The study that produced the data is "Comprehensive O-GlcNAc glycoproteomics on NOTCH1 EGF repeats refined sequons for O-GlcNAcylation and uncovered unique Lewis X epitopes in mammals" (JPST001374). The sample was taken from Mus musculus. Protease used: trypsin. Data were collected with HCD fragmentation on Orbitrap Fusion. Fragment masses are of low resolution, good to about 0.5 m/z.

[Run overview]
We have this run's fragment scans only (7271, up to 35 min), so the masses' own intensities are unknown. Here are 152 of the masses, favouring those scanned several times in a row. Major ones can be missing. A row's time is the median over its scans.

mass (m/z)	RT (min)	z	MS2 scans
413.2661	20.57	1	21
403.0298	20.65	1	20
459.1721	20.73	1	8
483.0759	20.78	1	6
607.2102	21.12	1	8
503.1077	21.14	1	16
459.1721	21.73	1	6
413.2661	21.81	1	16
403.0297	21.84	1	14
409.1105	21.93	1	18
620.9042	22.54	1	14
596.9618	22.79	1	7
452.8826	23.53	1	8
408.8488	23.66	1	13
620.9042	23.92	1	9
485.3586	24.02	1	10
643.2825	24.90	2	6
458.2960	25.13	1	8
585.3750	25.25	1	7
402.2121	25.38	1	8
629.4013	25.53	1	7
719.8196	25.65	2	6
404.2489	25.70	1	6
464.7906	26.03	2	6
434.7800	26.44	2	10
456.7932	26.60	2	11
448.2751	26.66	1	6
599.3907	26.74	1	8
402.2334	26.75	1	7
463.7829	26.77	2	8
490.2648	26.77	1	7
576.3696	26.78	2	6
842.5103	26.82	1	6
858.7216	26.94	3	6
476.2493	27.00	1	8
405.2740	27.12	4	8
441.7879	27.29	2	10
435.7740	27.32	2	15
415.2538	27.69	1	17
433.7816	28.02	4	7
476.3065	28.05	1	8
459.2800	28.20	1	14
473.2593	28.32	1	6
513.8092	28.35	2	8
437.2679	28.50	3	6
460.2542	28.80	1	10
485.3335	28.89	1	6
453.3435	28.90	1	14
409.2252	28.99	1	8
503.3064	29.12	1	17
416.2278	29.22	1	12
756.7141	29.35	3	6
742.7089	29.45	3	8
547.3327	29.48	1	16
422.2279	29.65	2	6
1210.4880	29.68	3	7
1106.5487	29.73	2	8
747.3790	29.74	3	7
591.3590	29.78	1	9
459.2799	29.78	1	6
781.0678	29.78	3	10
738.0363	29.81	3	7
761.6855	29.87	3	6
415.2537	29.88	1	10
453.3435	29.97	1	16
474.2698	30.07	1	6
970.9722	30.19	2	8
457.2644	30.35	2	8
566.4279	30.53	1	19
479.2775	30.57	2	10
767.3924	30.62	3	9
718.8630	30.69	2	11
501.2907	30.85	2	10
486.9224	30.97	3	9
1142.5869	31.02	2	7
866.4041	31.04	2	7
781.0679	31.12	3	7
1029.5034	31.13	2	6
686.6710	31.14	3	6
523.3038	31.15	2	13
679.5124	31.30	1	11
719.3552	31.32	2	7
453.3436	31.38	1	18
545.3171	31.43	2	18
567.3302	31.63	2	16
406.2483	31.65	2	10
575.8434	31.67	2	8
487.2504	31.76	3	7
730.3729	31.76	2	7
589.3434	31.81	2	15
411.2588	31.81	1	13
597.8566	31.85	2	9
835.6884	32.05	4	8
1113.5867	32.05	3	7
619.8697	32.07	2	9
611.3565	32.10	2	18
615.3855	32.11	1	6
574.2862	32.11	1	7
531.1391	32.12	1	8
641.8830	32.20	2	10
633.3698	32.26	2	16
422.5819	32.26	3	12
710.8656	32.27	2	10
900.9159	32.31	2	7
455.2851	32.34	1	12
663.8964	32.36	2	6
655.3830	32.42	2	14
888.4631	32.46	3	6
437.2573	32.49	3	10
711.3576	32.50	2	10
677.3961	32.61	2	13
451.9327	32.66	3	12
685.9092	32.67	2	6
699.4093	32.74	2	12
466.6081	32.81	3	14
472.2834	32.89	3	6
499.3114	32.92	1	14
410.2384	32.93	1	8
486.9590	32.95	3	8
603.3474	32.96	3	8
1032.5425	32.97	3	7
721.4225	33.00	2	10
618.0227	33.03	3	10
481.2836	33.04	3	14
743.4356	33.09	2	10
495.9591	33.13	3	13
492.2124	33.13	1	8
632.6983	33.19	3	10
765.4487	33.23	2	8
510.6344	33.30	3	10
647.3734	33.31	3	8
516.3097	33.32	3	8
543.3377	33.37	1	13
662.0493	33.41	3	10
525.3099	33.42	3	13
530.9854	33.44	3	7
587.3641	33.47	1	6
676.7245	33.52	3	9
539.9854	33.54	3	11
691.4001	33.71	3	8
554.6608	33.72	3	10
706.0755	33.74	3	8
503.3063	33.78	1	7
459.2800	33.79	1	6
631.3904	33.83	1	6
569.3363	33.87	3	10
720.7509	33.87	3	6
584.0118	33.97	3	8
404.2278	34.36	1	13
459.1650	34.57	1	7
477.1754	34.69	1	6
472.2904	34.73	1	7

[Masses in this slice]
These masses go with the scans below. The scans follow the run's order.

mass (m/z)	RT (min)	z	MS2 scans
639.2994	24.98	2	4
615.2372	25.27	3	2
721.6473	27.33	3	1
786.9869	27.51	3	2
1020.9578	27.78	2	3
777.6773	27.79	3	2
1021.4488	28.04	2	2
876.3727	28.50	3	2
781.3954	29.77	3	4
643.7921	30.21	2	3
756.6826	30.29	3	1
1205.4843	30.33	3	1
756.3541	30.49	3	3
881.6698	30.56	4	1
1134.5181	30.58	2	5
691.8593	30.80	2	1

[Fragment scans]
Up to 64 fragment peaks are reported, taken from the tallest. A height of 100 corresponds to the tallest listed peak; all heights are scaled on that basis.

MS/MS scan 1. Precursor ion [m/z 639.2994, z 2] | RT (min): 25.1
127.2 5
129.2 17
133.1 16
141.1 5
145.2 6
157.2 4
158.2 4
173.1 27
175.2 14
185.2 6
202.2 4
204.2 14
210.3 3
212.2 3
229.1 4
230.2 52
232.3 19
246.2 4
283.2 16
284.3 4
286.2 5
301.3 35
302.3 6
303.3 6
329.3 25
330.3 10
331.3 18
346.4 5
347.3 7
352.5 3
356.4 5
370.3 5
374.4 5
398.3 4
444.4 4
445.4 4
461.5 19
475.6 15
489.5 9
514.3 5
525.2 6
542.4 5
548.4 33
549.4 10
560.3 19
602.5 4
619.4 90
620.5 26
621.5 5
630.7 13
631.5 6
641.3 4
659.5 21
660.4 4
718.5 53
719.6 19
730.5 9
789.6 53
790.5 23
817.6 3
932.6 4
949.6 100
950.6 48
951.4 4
Peptide: N[+0.9840]GGVC[+57.0215]AVASNTAR, 99%
Ion assignments:
| m/z | ion |
|---|---|
| 175.2 | y1 |
| 246.2 | y2 |
| 347.3 | y3 |
| 461.5 | y4 |
| 548.4 | y5 |
| 619.4 | y6 |
| 718.5 | y7 |
| 789.6 | y8 |
| 949.6 | y9 |
| 475.6 | y9^2 |
| 173.1 | b2 |
| 230.2 | b3 |
| 329.3 | b4 |
| 489.5 | b5 |
| 560.3 | b6 |
| 659.5 | b7 |
| 730.5 | b8 |
| 817.6 | b9 |
| 157.2 | y1-18 |
| 158.2 | y1-17 |
| 444.4 | y4-17 |
| 602.5 | y6-17 |
| 932.6 | y9-17 |
| 212.2 | b3-18 |
| 542.4 | b6-18 |
| 641.3 | b7-18 |
| 145.2 | a2 |
| 202.2 | a3 |
| 301.3 | a4 or y6-18^2 |
| 630.7 | prec-18^2 |
| 549.4 | y5 isotope |
| 620.5 | y6 isotope |
| 660.4 | b7 isotope |
| 719.6 | y7 isotope |
| 790.5 | y8 isotope |
| 950.6 | y9 isotope |

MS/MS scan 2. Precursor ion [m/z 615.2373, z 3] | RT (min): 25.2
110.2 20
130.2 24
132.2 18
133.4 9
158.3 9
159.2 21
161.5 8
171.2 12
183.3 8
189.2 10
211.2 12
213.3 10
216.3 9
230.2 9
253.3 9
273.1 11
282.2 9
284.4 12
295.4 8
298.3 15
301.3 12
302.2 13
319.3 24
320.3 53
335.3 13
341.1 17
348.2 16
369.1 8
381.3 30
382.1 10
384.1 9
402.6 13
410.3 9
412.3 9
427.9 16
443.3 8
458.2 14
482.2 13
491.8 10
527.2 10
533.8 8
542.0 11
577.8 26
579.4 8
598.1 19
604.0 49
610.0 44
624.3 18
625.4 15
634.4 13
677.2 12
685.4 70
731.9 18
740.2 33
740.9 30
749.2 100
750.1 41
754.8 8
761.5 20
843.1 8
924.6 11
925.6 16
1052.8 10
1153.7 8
Peptide: C[+57.0215]WQTNTQ[+0.9840]YHC[+57.0215]EC[+57.0215]R, 80% / C[+57.0215]WQTN[+0.9840]TQYHC[+57.0215]EC[+57.0215]R, 10%
These differ only in where the modification sits.
Ion assignments, assuming the first:
| m/z | ion |
|---|---|
| 335.3 | y2 |
| 624.3 | y4 |
| 761.5 | y5 |
| 381.3 | y5^2 |
| 527.2 | y7^2 |
| 577.8 | y8^2 |
| 685.4 | y10^2 |
| 749.2 | y11^2 |
| 458.2 | b3-17 |
| 110.2 | imm(H) |
| 159.2 | imm(W) |

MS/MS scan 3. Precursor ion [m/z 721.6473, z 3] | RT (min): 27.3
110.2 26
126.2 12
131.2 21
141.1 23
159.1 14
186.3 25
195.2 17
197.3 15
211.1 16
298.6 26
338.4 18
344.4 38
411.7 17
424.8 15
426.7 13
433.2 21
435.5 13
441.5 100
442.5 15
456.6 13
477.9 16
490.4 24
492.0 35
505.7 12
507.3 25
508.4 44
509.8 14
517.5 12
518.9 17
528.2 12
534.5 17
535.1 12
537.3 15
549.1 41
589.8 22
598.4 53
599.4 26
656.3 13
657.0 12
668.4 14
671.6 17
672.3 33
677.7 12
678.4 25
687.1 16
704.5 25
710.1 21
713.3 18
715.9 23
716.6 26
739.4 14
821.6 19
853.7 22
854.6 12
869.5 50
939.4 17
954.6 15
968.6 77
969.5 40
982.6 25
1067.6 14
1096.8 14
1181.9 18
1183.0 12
Peptide: GTQGVHC[+57.0215]EINVDDC[+57.0215]HPPLD, 99%
Ion assignments:
| m/z | ion |
|---|---|
| 344.4 | y3 |
| 441.5 | y4 |
| 968.6 | y8 |
| 1067.6 | y9 |
| 534.5 | y9^2 |
| 1181.9 | y10 |
| 939.4 | y16^2 |
| 869.5 | b8 |
| 435.5 | b8^2 |
| 982.6 | b9 |
| 492.0 | b9^2 |
| 1096.8 | b10 |
| 549.1 | b10^2 |
| 598.4 | b11^2 |
| 715.9 | prec-18^3 |
| 110.2 | imm(H) |
| 442.5 | y4 isotope |
| 969.5 | y8 isotope |
| 1183.0 | y10 isotope |

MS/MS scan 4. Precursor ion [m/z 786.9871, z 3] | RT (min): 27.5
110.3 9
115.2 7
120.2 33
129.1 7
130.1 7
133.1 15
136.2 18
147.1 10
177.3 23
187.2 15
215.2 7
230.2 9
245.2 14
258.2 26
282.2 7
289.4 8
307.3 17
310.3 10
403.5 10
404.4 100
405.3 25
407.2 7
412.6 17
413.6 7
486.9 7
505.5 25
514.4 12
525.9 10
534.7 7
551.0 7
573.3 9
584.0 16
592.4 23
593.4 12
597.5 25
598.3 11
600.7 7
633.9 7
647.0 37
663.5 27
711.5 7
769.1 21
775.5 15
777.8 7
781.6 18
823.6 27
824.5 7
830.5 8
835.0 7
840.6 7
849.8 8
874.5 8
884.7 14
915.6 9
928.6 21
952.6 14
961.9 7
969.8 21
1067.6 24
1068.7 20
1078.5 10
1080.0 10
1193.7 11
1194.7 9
Peptide: GFN[+0.9840]GHLC[+57.0215]QYDVDEC[+57.0215]ASTPC[+57.0215]K, 90%
Ion assignments:
| m/z | ion |
|---|---|
| 307.3 | y2 |
| 404.4 | y3 |
| 505.5 | y4 |
| 592.4 | y5 |
| 663.5 | y6 |
| 823.6 | y7 |
| 412.6 | y7^2 |
| 952.6 | y8 |
| 1067.6 | y9 |
| 584.0 | y10^2 |
| 514.4 | b5 |
| 915.6 | b8 |
| 1193.7 | b10 |
| 597.5 | b10^2 |
| 647.0 | b11^2 |
| 769.1 | b13^2 |
| 884.7 | b15^2 |
| 289.4 | y2-18 |
| 187.2 | b2-18 |
| 177.3 | a2 |
| 110.3 | imm(H) |
| 120.2 | imm(F) |
| 136.2 | imm(Y) |
| 405.3 | y3 isotope |
| 593.4 | y5 isotope |
| 824.5 | y7 isotope |
| 1068.7 | y9 isotope |
| 1194.7 | b10 isotope |

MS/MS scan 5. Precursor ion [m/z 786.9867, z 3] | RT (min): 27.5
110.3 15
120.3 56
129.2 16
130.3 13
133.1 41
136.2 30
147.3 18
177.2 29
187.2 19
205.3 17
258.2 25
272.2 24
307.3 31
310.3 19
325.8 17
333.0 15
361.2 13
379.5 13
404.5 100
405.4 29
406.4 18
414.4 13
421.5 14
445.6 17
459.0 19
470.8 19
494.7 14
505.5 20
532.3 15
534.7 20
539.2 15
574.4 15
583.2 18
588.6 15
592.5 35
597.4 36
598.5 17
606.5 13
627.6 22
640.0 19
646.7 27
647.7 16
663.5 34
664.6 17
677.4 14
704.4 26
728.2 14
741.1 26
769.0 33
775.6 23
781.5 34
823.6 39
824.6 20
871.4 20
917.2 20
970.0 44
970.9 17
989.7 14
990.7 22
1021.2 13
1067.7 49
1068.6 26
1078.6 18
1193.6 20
The same precursor as scan 4 and at about the same time. Recurring here: that scan's b13^2, y2, y3, y4, y5, y6, y7 and y9.
Peptide: GFN[+0.9840]GHLC[+57.0215]QYDVDEC[+57.0215]ASTPC[+57.0215]K, 85%
Ion assignments:
| m/z | ion |
|---|---|
| 147.3 | y1 |
| 307.3 | y2 |
| 404.5 | y3 |
| 505.5 | y4 |
| 592.5 | y5 |
| 663.5 | y6 |
| 823.6 | y7 |
| 1067.7 | y9 |
| 205.3 | b2 |
| 627.6 | b6 |
| 1193.6 | b10 |
| 597.4 | b10^2 |
| 704.4 | b12^2 |
| 769.0 | b13^2 |
| 187.2 | b2-18 |
| 588.6 | b10-18^2 |
| 177.2 | a2 |
| 110.3 | imm(H) |
| 120.3 | imm(F) |
| 136.2 | imm(Y) |
| 405.4 | y3 isotope |
| 664.6 | y6 isotope |
| 824.6 | y7 isotope |
| 1068.6 | y9 isotope |

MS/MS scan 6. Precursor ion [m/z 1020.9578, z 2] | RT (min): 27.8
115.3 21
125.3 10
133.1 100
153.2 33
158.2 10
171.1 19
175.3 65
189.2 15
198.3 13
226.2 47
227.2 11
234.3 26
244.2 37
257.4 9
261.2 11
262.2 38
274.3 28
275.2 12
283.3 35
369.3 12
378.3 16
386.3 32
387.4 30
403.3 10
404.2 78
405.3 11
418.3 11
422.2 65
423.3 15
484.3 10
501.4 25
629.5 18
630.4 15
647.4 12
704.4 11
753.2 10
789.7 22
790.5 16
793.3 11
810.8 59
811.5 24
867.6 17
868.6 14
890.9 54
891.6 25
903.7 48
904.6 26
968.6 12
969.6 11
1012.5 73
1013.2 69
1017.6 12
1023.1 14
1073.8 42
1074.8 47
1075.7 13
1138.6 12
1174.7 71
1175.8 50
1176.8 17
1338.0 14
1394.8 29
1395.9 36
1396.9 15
Peptide: C[+57.0215]TC[+57.0215]PQGYTGLNC[+57.0215]QNLVR, 99%
Ion assignments:
| m/z | ion |
|---|---|
| 175.3 | y1 |
| 274.3 | y2 |
| 501.4 | y4 |
| 629.5 | y5 |
| 789.7 | y6 |
| 903.7 | y7 |
| 1073.8 | y9 |
| 1174.7 | y10 |
| 1394.8 | y12 |
| 810.8 | y14^2 |
| 890.9 | y15^2 |
| 262.2 | b2 |
| 422.2 | b3 |
| 647.4 | b5 |
| 704.4 | b6 |
| 867.6 | b7 |
| 968.6 | b8 |
| 1138.6 | b10 |
| 158.2 | y1-17 |
| 257.4 | y2-17 |
| 484.3 | y4-17 |
| 244.2 | b2-18 |
| 404.2 | b3-18 |
| 133.1 | a1 |
| 234.3 | a2 |
| 405.3 | b3-18 isotope |
| 423.3 | b3 isotope |
| 904.6 | y7 isotope |
| 1175.8 | y10 isotope |

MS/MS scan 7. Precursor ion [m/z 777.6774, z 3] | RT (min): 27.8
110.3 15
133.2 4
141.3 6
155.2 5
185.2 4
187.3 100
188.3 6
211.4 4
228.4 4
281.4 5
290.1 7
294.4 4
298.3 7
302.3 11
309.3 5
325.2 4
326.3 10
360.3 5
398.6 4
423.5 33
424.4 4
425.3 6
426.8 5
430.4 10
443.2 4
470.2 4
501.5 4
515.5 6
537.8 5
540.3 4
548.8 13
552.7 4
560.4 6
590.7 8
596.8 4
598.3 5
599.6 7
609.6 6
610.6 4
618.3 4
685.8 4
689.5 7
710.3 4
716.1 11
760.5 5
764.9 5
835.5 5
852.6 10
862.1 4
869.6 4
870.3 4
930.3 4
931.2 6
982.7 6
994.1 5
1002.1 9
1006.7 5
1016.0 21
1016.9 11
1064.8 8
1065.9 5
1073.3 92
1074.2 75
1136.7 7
Compared with scan 3, the neutral mass is about 168.09 Da heavier. Recurring here: that scan's b8, b9 and b10^2. Moved by the same mass, divided by the ion's charge: that scan's y8 to 1136.7 (y10 here), y9^2 to 618.3 (y11^2 here).
Peptide: GTQGVHC[+57.0215]EINVDDC[+57.0215]HPPLDPA, 75%
Ion assignments:
| m/z | ion |
|---|---|
| 187.3 | y2 |
| 302.3 | y3 |
| 1136.7 | y10 |
| 618.3 | y11^2 |
| 869.6 | b8 |
| 982.7 | b9 |
| 548.8 | b10^2 |
| 862.1 | b15^2 |
| 1073.3 | b19^2 |
| 716.1 | b19^3 |
| 141.3 | b2-18 |
| 326.3 | b4-18 |
| 852.6 | b8-17 |
| 110.3 | imm(H) |

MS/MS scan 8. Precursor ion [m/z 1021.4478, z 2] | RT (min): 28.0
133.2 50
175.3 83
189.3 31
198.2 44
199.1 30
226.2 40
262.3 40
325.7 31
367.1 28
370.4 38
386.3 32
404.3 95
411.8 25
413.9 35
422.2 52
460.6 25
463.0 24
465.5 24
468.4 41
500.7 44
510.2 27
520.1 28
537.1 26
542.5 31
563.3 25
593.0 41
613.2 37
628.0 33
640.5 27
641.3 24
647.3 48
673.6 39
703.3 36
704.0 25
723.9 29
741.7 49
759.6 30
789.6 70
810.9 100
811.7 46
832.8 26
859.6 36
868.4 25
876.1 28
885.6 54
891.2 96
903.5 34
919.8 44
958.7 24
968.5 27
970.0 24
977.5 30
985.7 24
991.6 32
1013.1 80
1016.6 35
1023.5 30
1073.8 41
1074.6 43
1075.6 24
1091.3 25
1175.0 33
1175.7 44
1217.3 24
Peptide: C[+57.0215]TC[+57.0215]PQGYTGLN[+0.9840]C[+57.0215]QNLVR, 40% / C[+57.0215]TC[+57.0215]PQ[+0.9840]GYTGLNC[+57.0215]QNLVR, 20%
These differ only in where the modification sits.
Ion assignments, assuming the first:
| m/z | ion |
|---|---|
| 175.3 | y1 |
| 789.6 | y6 |
| 1074.6 | y9 |
| 1175.7 | y10 |
| 810.9 | y14^2 |
| 891.2 | y15^2 |
| 262.3 | b2 |
| 422.2 | b3 |
| 647.3 | b5 |
| 968.5 | b8 |
| 404.3 | b3-18 |
| 133.2 | a1 |
| 1075.6 | y9 isotope |

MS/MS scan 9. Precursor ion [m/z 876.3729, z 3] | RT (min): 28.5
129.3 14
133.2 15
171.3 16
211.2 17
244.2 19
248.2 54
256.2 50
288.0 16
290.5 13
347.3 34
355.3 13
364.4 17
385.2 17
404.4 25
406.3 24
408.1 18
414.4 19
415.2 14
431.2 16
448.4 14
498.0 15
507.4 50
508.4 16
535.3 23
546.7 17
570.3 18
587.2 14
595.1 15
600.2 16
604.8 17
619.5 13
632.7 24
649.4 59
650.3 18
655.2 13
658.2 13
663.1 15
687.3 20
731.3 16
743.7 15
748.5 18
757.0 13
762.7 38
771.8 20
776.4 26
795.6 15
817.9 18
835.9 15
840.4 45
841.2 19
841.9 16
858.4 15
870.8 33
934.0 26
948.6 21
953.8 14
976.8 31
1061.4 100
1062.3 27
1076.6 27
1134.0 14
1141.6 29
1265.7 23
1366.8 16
Peptide: SC[+57.0215]VC[+57.0215]PTGWQGQTC[+57.0215]EVDINEC[+57.0215]VK, 99%
Ion assignments:
| m/z | ion |
|---|---|
| 406.3 | y3 |
| 535.3 | y4 |
| 649.4 | y5 |
| 762.7 | y6 |
| 976.8 | y8 |
| 1265.7 | y10 |
| 1366.8 | y11 |
| 776.4 | y13^2 |
| 840.4 | y14^2 |
| 1061.4 | y18^2 |
| 248.2 | b2 |
| 347.3 | b3 |
| 507.4 | b4 |
| 948.6 | b8 |
| 1076.6 | b9 |
| 129.3 | y1-18 |
| 870.8 | prec-18^3 |
| 508.4 | b4 isotope |
| 650.3 | y5 isotope |

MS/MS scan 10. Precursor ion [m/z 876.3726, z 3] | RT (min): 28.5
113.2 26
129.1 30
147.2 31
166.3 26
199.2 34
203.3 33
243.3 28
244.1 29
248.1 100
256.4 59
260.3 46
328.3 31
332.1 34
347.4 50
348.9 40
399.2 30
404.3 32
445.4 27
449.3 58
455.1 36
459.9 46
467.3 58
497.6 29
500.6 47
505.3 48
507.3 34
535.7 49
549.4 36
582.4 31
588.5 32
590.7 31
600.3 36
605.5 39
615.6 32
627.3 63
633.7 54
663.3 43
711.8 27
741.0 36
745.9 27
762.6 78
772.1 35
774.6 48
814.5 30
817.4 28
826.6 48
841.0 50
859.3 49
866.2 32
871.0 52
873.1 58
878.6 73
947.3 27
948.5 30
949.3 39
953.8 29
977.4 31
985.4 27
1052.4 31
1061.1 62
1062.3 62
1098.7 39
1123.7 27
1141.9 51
Same precursor as scan 9 and at about the same time. Recurring here: scan 9's b2, b3, b4, b8, y6 and y18^2.
Peptide: SC[+57.0215]VC[+57.0215]PTGWQGQTC[+57.0215]EVDINEC[+57.0215]VK, 75%
Ion assignments:
| m/z | ion |
|---|---|
| 147.2 | y1 |
| 762.6 | y6 |
| 1061.1 | y18^2 |
| 248.1 | b2 |
| 347.4 | b3 |
| 507.3 | b4 |
| 948.5 | b8 |
| 826.6 | b14^2 |
| 817.4 | b14-18^2 |

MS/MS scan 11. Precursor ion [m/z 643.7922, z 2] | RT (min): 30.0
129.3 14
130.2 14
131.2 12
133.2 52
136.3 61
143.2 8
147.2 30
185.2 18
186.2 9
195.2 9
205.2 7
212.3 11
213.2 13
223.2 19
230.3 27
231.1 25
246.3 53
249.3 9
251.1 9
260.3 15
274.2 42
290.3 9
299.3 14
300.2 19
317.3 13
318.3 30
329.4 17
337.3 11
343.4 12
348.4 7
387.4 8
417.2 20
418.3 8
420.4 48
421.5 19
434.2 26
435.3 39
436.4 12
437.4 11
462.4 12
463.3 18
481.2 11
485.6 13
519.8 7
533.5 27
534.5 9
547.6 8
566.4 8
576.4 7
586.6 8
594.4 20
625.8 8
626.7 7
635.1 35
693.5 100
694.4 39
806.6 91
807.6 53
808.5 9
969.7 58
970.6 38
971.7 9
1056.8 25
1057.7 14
Peptide: DN[+0.9840]SYLC[+57.0215]LC[+57.0215]LK, 70%
Ion assignments:
| m/z | ion |
|---|---|
| 147.2 | y1 |
| 260.3 | y2 |
| 420.4 | y3 |
| 533.5 | y4 |
| 693.5 | y5 |
| 806.6 | y6 |
| 969.7 | y7 |
| 485.6 | y7^2 |
| 1056.8 | y8 |
| 586.6 | y9^2 |
| 318.3 | b3 |
| 481.2 | b4 |
| 594.4 | b5 |
| 129.3 | y1-18 |
| 130.2 | y1-17 |
| 213.2 | b2-18 |
| 300.2 | b3-18 |
| 463.3 | b4-18 |
| 576.4 | b5-18 |
| 290.3 | a3 |
| 566.4 | a5 |
| 635.1 | prec-18^2 |
| 136.3 | imm(Y) |
| 421.5 | y3 isotope |
| 534.5 | y4 isotope |
| 694.4 | y5 isotope |
| 807.6 | y6 isotope |
| 970.6 | y7 isotope |
| 1057.7 | y8 isotope |

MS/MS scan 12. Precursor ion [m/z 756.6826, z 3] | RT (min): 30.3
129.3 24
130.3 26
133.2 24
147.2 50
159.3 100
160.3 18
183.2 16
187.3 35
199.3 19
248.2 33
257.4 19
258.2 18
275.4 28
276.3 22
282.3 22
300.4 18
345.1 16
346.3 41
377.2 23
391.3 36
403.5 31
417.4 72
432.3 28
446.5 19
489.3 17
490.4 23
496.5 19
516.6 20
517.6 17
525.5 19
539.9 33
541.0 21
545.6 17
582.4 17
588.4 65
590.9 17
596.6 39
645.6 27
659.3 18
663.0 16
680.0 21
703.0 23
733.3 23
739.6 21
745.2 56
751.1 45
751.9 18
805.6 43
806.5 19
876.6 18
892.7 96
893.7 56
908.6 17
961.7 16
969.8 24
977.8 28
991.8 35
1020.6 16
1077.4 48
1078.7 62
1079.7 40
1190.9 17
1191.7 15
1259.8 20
Peptide: SGWTGVN[+0.9840]C[+57.0215]DVLSVSC[+57.0215]EVAAQK, 90%
Ion assignments:
| m/z | ion |
|---|---|
| 147.2 | y1 |
| 275.4 | y2 |
| 346.3 | y3 |
| 417.4 | y4 |
| 516.6 | y5 |
| 645.6 | y6 |
| 805.6 | y7 |
| 403.5 | y7^2 |
| 892.7 | y8 |
| 991.8 | y9 |
| 496.5 | y9^2 |
| 1078.7 | y10 |
| 596.6 | y11^2 |
| 969.8 | y18^2 |
| 432.3 | b4 |
| 489.3 | b5 |
| 588.4 | b6 |
| 1077.4 | b10 |
| 129.3 | y1-18 |
| 130.3 | y1-17 |
| 257.4 | y2-18 |
| 1259.8 | b12-18 |
| 680.0 | b13-18^2 |
| 751.1 | prec-18^3 |
| 159.3 | imm(W) |
| 806.5 | y7 isotope |
| 893.7 | y8 isotope |
| 1079.7 | y10 isotope |

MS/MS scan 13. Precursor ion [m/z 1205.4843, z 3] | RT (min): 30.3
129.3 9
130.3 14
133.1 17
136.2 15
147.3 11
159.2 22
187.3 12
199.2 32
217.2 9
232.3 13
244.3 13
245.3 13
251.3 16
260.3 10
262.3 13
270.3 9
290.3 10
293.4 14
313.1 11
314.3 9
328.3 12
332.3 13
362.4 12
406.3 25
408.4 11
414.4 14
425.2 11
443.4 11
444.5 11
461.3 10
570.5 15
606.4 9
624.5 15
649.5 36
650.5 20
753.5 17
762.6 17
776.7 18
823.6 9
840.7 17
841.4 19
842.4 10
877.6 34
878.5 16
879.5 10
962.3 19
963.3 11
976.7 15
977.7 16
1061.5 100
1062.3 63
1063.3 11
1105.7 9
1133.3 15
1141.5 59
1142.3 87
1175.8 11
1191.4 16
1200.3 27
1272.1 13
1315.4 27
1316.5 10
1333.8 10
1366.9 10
Compared with scan 9, the neutral mass is about 987.33 Da heavier. Recurring here: scan 9's y3, y5, y6, y8, y11 and y18^2.
Peptide: ESEDYESFSC[+57.0215]VC[+57.0215]PTGWQGQ[+0.9840]TC[+57.0215]EVDINEC[+57.0215]VK, 50% / ESEDYESFSC[+57.0215]VC[+57.0215]PTGWQ[+0.9840]GQTC[+57.0215]EVDINEC[+57.0215]VK, 45%
These differ only in where the modification sits.
Ion assignments, assuming the first:
| m/z | ion |
|---|---|
| 147.3 | y1 |
| 406.3 | y3 |
| 649.5 | y5 |
| 762.6 | y6 |
| 877.6 | y7 |
| 976.7 | y8 |
| 1105.7 | y9 |
| 1366.9 | y11 |
| 1061.5 | y18^2 |
| 1141.5 | y19^2 |
| 1191.4 | y20^2 |
| 217.2 | b2 |
| 461.3 | b4 |
| 624.5 | b5 |
| 753.5 | b6 |
| 1175.8 | b20^2 |
| 129.3 | y1-18 |
| 130.3 | y1-17 |
| 199.2 | b2-18 |
| 328.3 | b3-18 |
| 443.4 | b4-18 |
| 606.4 | b5-18 |
| 136.2 | imm(Y) |
| 159.2 | imm(W) |
| 650.5 | y5 isotope |
| 878.5 | y7 isotope |

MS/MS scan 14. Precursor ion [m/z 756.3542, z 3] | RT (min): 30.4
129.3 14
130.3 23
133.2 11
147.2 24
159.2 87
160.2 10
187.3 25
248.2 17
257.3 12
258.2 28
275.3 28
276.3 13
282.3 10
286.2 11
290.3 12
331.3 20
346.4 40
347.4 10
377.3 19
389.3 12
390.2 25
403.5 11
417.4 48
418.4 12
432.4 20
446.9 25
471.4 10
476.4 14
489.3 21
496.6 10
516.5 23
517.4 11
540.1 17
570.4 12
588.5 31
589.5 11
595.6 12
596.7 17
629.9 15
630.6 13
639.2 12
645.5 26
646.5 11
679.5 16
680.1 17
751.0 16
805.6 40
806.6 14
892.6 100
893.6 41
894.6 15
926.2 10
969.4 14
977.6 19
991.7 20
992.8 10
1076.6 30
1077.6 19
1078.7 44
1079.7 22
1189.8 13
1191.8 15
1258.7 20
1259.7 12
Against scan 12, the neutral mass is about 0.99 Da lighter. Shared peaks include scan 12's y7, y7^2, y8, y9, y9^2, y10, y11^2 and y18^2.
Peptide: SGWTGVNC[+57.0215]DVLSVSC[+57.0215]EVAAQK, 99%
Ion assignments:
| m/z | ion |
|---|---|
| 147.2 | y1 |
| 275.3 | y2 |
| 346.4 | y3 |
| 417.4 | y4 |
| 516.5 | y5 |
| 645.5 | y6 |
| 805.6 | y7 |
| 403.5 | y7^2 |
| 892.6 | y8 |
| 446.9 | y8^2 |
| 991.7 | y9 |
| 496.6 | y9^2 |
| 1078.7 | y10 |
| 540.1 | y10^2 |
| 1191.8 | y11 |
| 596.7 | y11^2 |
| 969.4 | y18^2 |
| 331.3 | b3 |
| 432.4 | b4 |
| 489.3 | b5 |
| 588.5 | b6 |
| 977.6 | b9 |
| 1076.6 | b10 |
| 1189.8 | b11 |
| 595.6 | b11^2 |
| 639.2 | b12^2 |
| 926.2 | b17^2 |
| 129.3 | y1-18 |
| 130.3 | y1-17 |
| 257.3 | y2-18 |
| 471.4 | b5-18 |
| 570.4 | b6-18 |
| 1258.7 | b12-18 |
| 629.9 | b12-18^2 |
| 679.5 | b13-18^2 |
| 159.2 | imm(W) |
| 418.4 | y4 isotope |
| 517.4 | y5 isotope |
| 589.5 | b6 isotope |
| 646.5 | y6 isotope |
| 806.6 | y7 isotope |
| 893.6 | y8 isotope |
| 992.8 | y9 isotope |
| 1077.6 | b10 isotope |
| 1079.7 | y10 isotope |
| 1259.7 | b12-18 isotope |

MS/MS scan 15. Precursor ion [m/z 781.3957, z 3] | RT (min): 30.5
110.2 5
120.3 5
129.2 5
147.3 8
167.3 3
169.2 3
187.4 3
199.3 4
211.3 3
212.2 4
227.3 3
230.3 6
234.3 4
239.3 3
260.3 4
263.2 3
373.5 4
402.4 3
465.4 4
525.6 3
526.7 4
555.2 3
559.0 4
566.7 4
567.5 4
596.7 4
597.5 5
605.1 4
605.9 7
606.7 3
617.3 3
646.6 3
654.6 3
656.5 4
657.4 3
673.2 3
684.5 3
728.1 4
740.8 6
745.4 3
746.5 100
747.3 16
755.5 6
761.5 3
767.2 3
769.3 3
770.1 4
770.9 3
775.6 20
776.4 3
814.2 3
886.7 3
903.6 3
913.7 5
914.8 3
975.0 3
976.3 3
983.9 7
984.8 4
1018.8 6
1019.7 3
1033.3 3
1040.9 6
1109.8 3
Peptide: no reliable match

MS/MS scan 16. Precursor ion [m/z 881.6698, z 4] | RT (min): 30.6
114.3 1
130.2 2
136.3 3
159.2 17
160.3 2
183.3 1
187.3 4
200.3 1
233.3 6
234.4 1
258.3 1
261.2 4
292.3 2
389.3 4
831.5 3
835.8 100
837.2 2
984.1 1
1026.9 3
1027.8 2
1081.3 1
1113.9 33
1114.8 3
Peptide: not identified

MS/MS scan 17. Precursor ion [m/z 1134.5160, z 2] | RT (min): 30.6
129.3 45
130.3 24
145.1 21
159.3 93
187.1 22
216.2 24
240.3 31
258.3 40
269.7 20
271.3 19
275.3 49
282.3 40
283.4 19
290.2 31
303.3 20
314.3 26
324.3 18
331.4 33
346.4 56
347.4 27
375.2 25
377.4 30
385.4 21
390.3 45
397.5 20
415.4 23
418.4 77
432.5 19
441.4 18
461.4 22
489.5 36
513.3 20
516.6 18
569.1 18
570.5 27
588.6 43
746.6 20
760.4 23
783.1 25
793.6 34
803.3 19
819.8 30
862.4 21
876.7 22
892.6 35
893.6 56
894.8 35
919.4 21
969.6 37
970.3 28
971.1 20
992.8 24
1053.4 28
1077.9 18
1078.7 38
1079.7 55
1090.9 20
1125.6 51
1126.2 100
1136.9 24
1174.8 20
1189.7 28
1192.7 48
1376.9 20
Same neutral mass as scan 12, in a different charge state and at about the same time. A modification may sit on another residue here, which would move the fragments between the two sites. The peaks in common include scan 12's b4, b5 and y18^2.
Peptide: SGWTGVNC[+57.0215]DVLSVSC[+57.0215]EVAAQ[+0.9840]K, 65%
Ion assignments:
| m/z | ion |
|---|---|
| 418.4 | y4 |
| 893.6 | y8 |
| 992.8 | y9 |
| 1079.7 | y10 |
| 1192.7 | y11 |
| 919.4 | y17^2 |
| 969.6 | y18^2 |
| 331.4 | b3 |
| 432.5 | b4 |
| 489.5 | b5 |
| 1189.7 | b11 |
| 129.3 | y1-18 |
| 258.3 | y2-18 |
| 1174.8 | y11-18 |
| 314.3 | b3-17 |
| 570.5 | b6-18 |
| 303.3 | a3 |
| 461.4 | a5 |
| 1125.6 | prec-18^2 |
| 159.3 | imm(W) |
| 894.8 | y8 isotope |

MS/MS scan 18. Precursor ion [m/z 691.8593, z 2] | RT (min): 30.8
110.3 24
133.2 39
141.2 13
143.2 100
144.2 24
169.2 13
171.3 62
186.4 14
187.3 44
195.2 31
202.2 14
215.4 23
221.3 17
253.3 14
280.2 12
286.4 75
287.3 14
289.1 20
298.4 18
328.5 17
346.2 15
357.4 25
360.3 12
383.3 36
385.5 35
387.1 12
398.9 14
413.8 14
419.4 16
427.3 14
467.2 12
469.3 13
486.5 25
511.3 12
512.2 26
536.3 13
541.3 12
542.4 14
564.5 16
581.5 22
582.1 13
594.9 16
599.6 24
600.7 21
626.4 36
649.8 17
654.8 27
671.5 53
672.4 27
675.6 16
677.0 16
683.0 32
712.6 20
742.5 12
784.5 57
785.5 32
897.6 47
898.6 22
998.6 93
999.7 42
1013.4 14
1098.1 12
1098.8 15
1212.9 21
Peptide: GIDVTLLC[+57.0215]QHGGL, 99%
Ion assignments:
| m/z | ion |
|---|---|
| 383.3 | y4 |
| 511.3 | y5 |
| 671.5 | y6 |
| 784.5 | y7 |
| 897.6 | y8 |
| 998.6 | y9 |
| 1212.9 | y11 |
| 171.3 | b2 |
| 286.4 | b3 |
| 385.5 | b4 |
| 486.5 | b5 |
| 599.6 | b6 |
| 712.6 | b7 |
| 626.4 | b12^2 |
| 581.5 | b6-18 |
| 143.2 | a2 |
| 357.4 | a4 |
| 683.0 | prec-18^2 |
| 110.3 | imm(H) |
| 672.4 | y6 isotope |
| 785.5 | y7 isotope |
| 898.6 | y8 isotope |
| 999.7 | y9 isotope |

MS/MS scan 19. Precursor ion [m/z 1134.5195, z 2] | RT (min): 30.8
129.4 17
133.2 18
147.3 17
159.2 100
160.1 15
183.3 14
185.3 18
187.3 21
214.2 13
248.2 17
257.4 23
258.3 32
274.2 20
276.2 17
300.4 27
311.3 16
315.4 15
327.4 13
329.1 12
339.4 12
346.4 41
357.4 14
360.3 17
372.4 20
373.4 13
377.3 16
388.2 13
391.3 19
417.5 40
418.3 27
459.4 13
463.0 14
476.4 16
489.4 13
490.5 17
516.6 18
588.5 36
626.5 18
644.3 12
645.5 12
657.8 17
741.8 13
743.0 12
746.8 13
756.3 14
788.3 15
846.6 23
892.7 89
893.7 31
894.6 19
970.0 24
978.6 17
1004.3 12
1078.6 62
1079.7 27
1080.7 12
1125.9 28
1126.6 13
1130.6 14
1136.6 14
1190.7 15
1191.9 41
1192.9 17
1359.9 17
Same neutral mass as scan 12, at another charge. Shared peaks include scan 12's b6, y1, y3, y4, y5, y6, y8 and y10.
Peptide: SGWTGVN[+0.9840]C[+57.0215]DVLSVSC[+57.0215]EVAAQK, 90%
Ion assignments:
| m/z | ion |
|---|---|
| 147.3 | y1 |
| 346.4 | y3 |
| 417.5 | y4 |
| 516.6 | y5 |
| 645.5 | y6 |
| 892.7 | y8 |
| 1078.6 | y10 |
| 1191.9 | y11 |
| 489.4 | b5 |
| 588.5 | b6 |
| 978.6 | b9 |
| 1190.7 | b11 |
| 257.4 | y2-18 |
| 258.3 | y2-17 |
| 846.6 | b8-17 |
| 1359.9 | b13-17 |
| 1125.9 | prec-18^2 |
| 159.2 | imm(W) |
| 893.7 | y8 isotope |
| 1079.7 | y10 isotope |
| 1192.9 | y11 isotope |

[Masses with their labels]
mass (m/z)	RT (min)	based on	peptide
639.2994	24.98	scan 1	N[+0.9840]GGVC[+57.0215]AVASNTAR
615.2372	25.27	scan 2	C[+57.0215]WQTNTQ[+0.9840]YHC[+57.0215]EC[+57.0215]R (site uncertain)
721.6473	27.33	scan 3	GTQGVHC[+57.0215]EINVDDC[+57.0215]HPPLD
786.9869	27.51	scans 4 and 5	GFN[+0.9840]GHLC[+57.0215]QYDVDEC[+57.0215]ASTPC[+57.0215]K
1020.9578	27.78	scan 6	C[+57.0215]TC[+57.0215]PQGYTGLNC[+57.0215]QNLVR
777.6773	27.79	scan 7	GTQGVHC[+57.0215]EINVDDC[+57.0215]HPPLDPA (uncertain)
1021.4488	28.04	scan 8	C[+57.0215]TC[+57.0215]PQGYTGLN[+0.9840]C[+57.0215]QNLVR (only a guess)
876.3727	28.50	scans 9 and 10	SC[+57.0215]VC[+57.0215]PTGWQGQTC[+57.0215]EVDINEC[+57.0215]VK
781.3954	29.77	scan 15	unlabelled
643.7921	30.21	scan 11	DN[+0.9840]SYLC[+57.0215]LC[+57.0215]LK (uncertain)
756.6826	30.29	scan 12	SGWTGVN[+0.9840]C[+57.0215]DVLSVSC[+57.0215]EVAAQK
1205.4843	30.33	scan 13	ESEDYESFSC[+57.0215]VC[+57.0215]PTGWQGQ[+0.9840]TC[+57.0215]EVDINEC[+57.0215]VK (site uncertain)
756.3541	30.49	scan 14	SGWTGVNC[+57.0215]DVLSVSC[+57.0215]EVAAQK
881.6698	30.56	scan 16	unlabelled
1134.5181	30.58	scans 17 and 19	SGWTGVN[+0.9840]C[+57.0215]DVLSVSC[+57.0215]EVAAQK
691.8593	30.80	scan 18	GIDVTLLC[+57.0215]QHGGL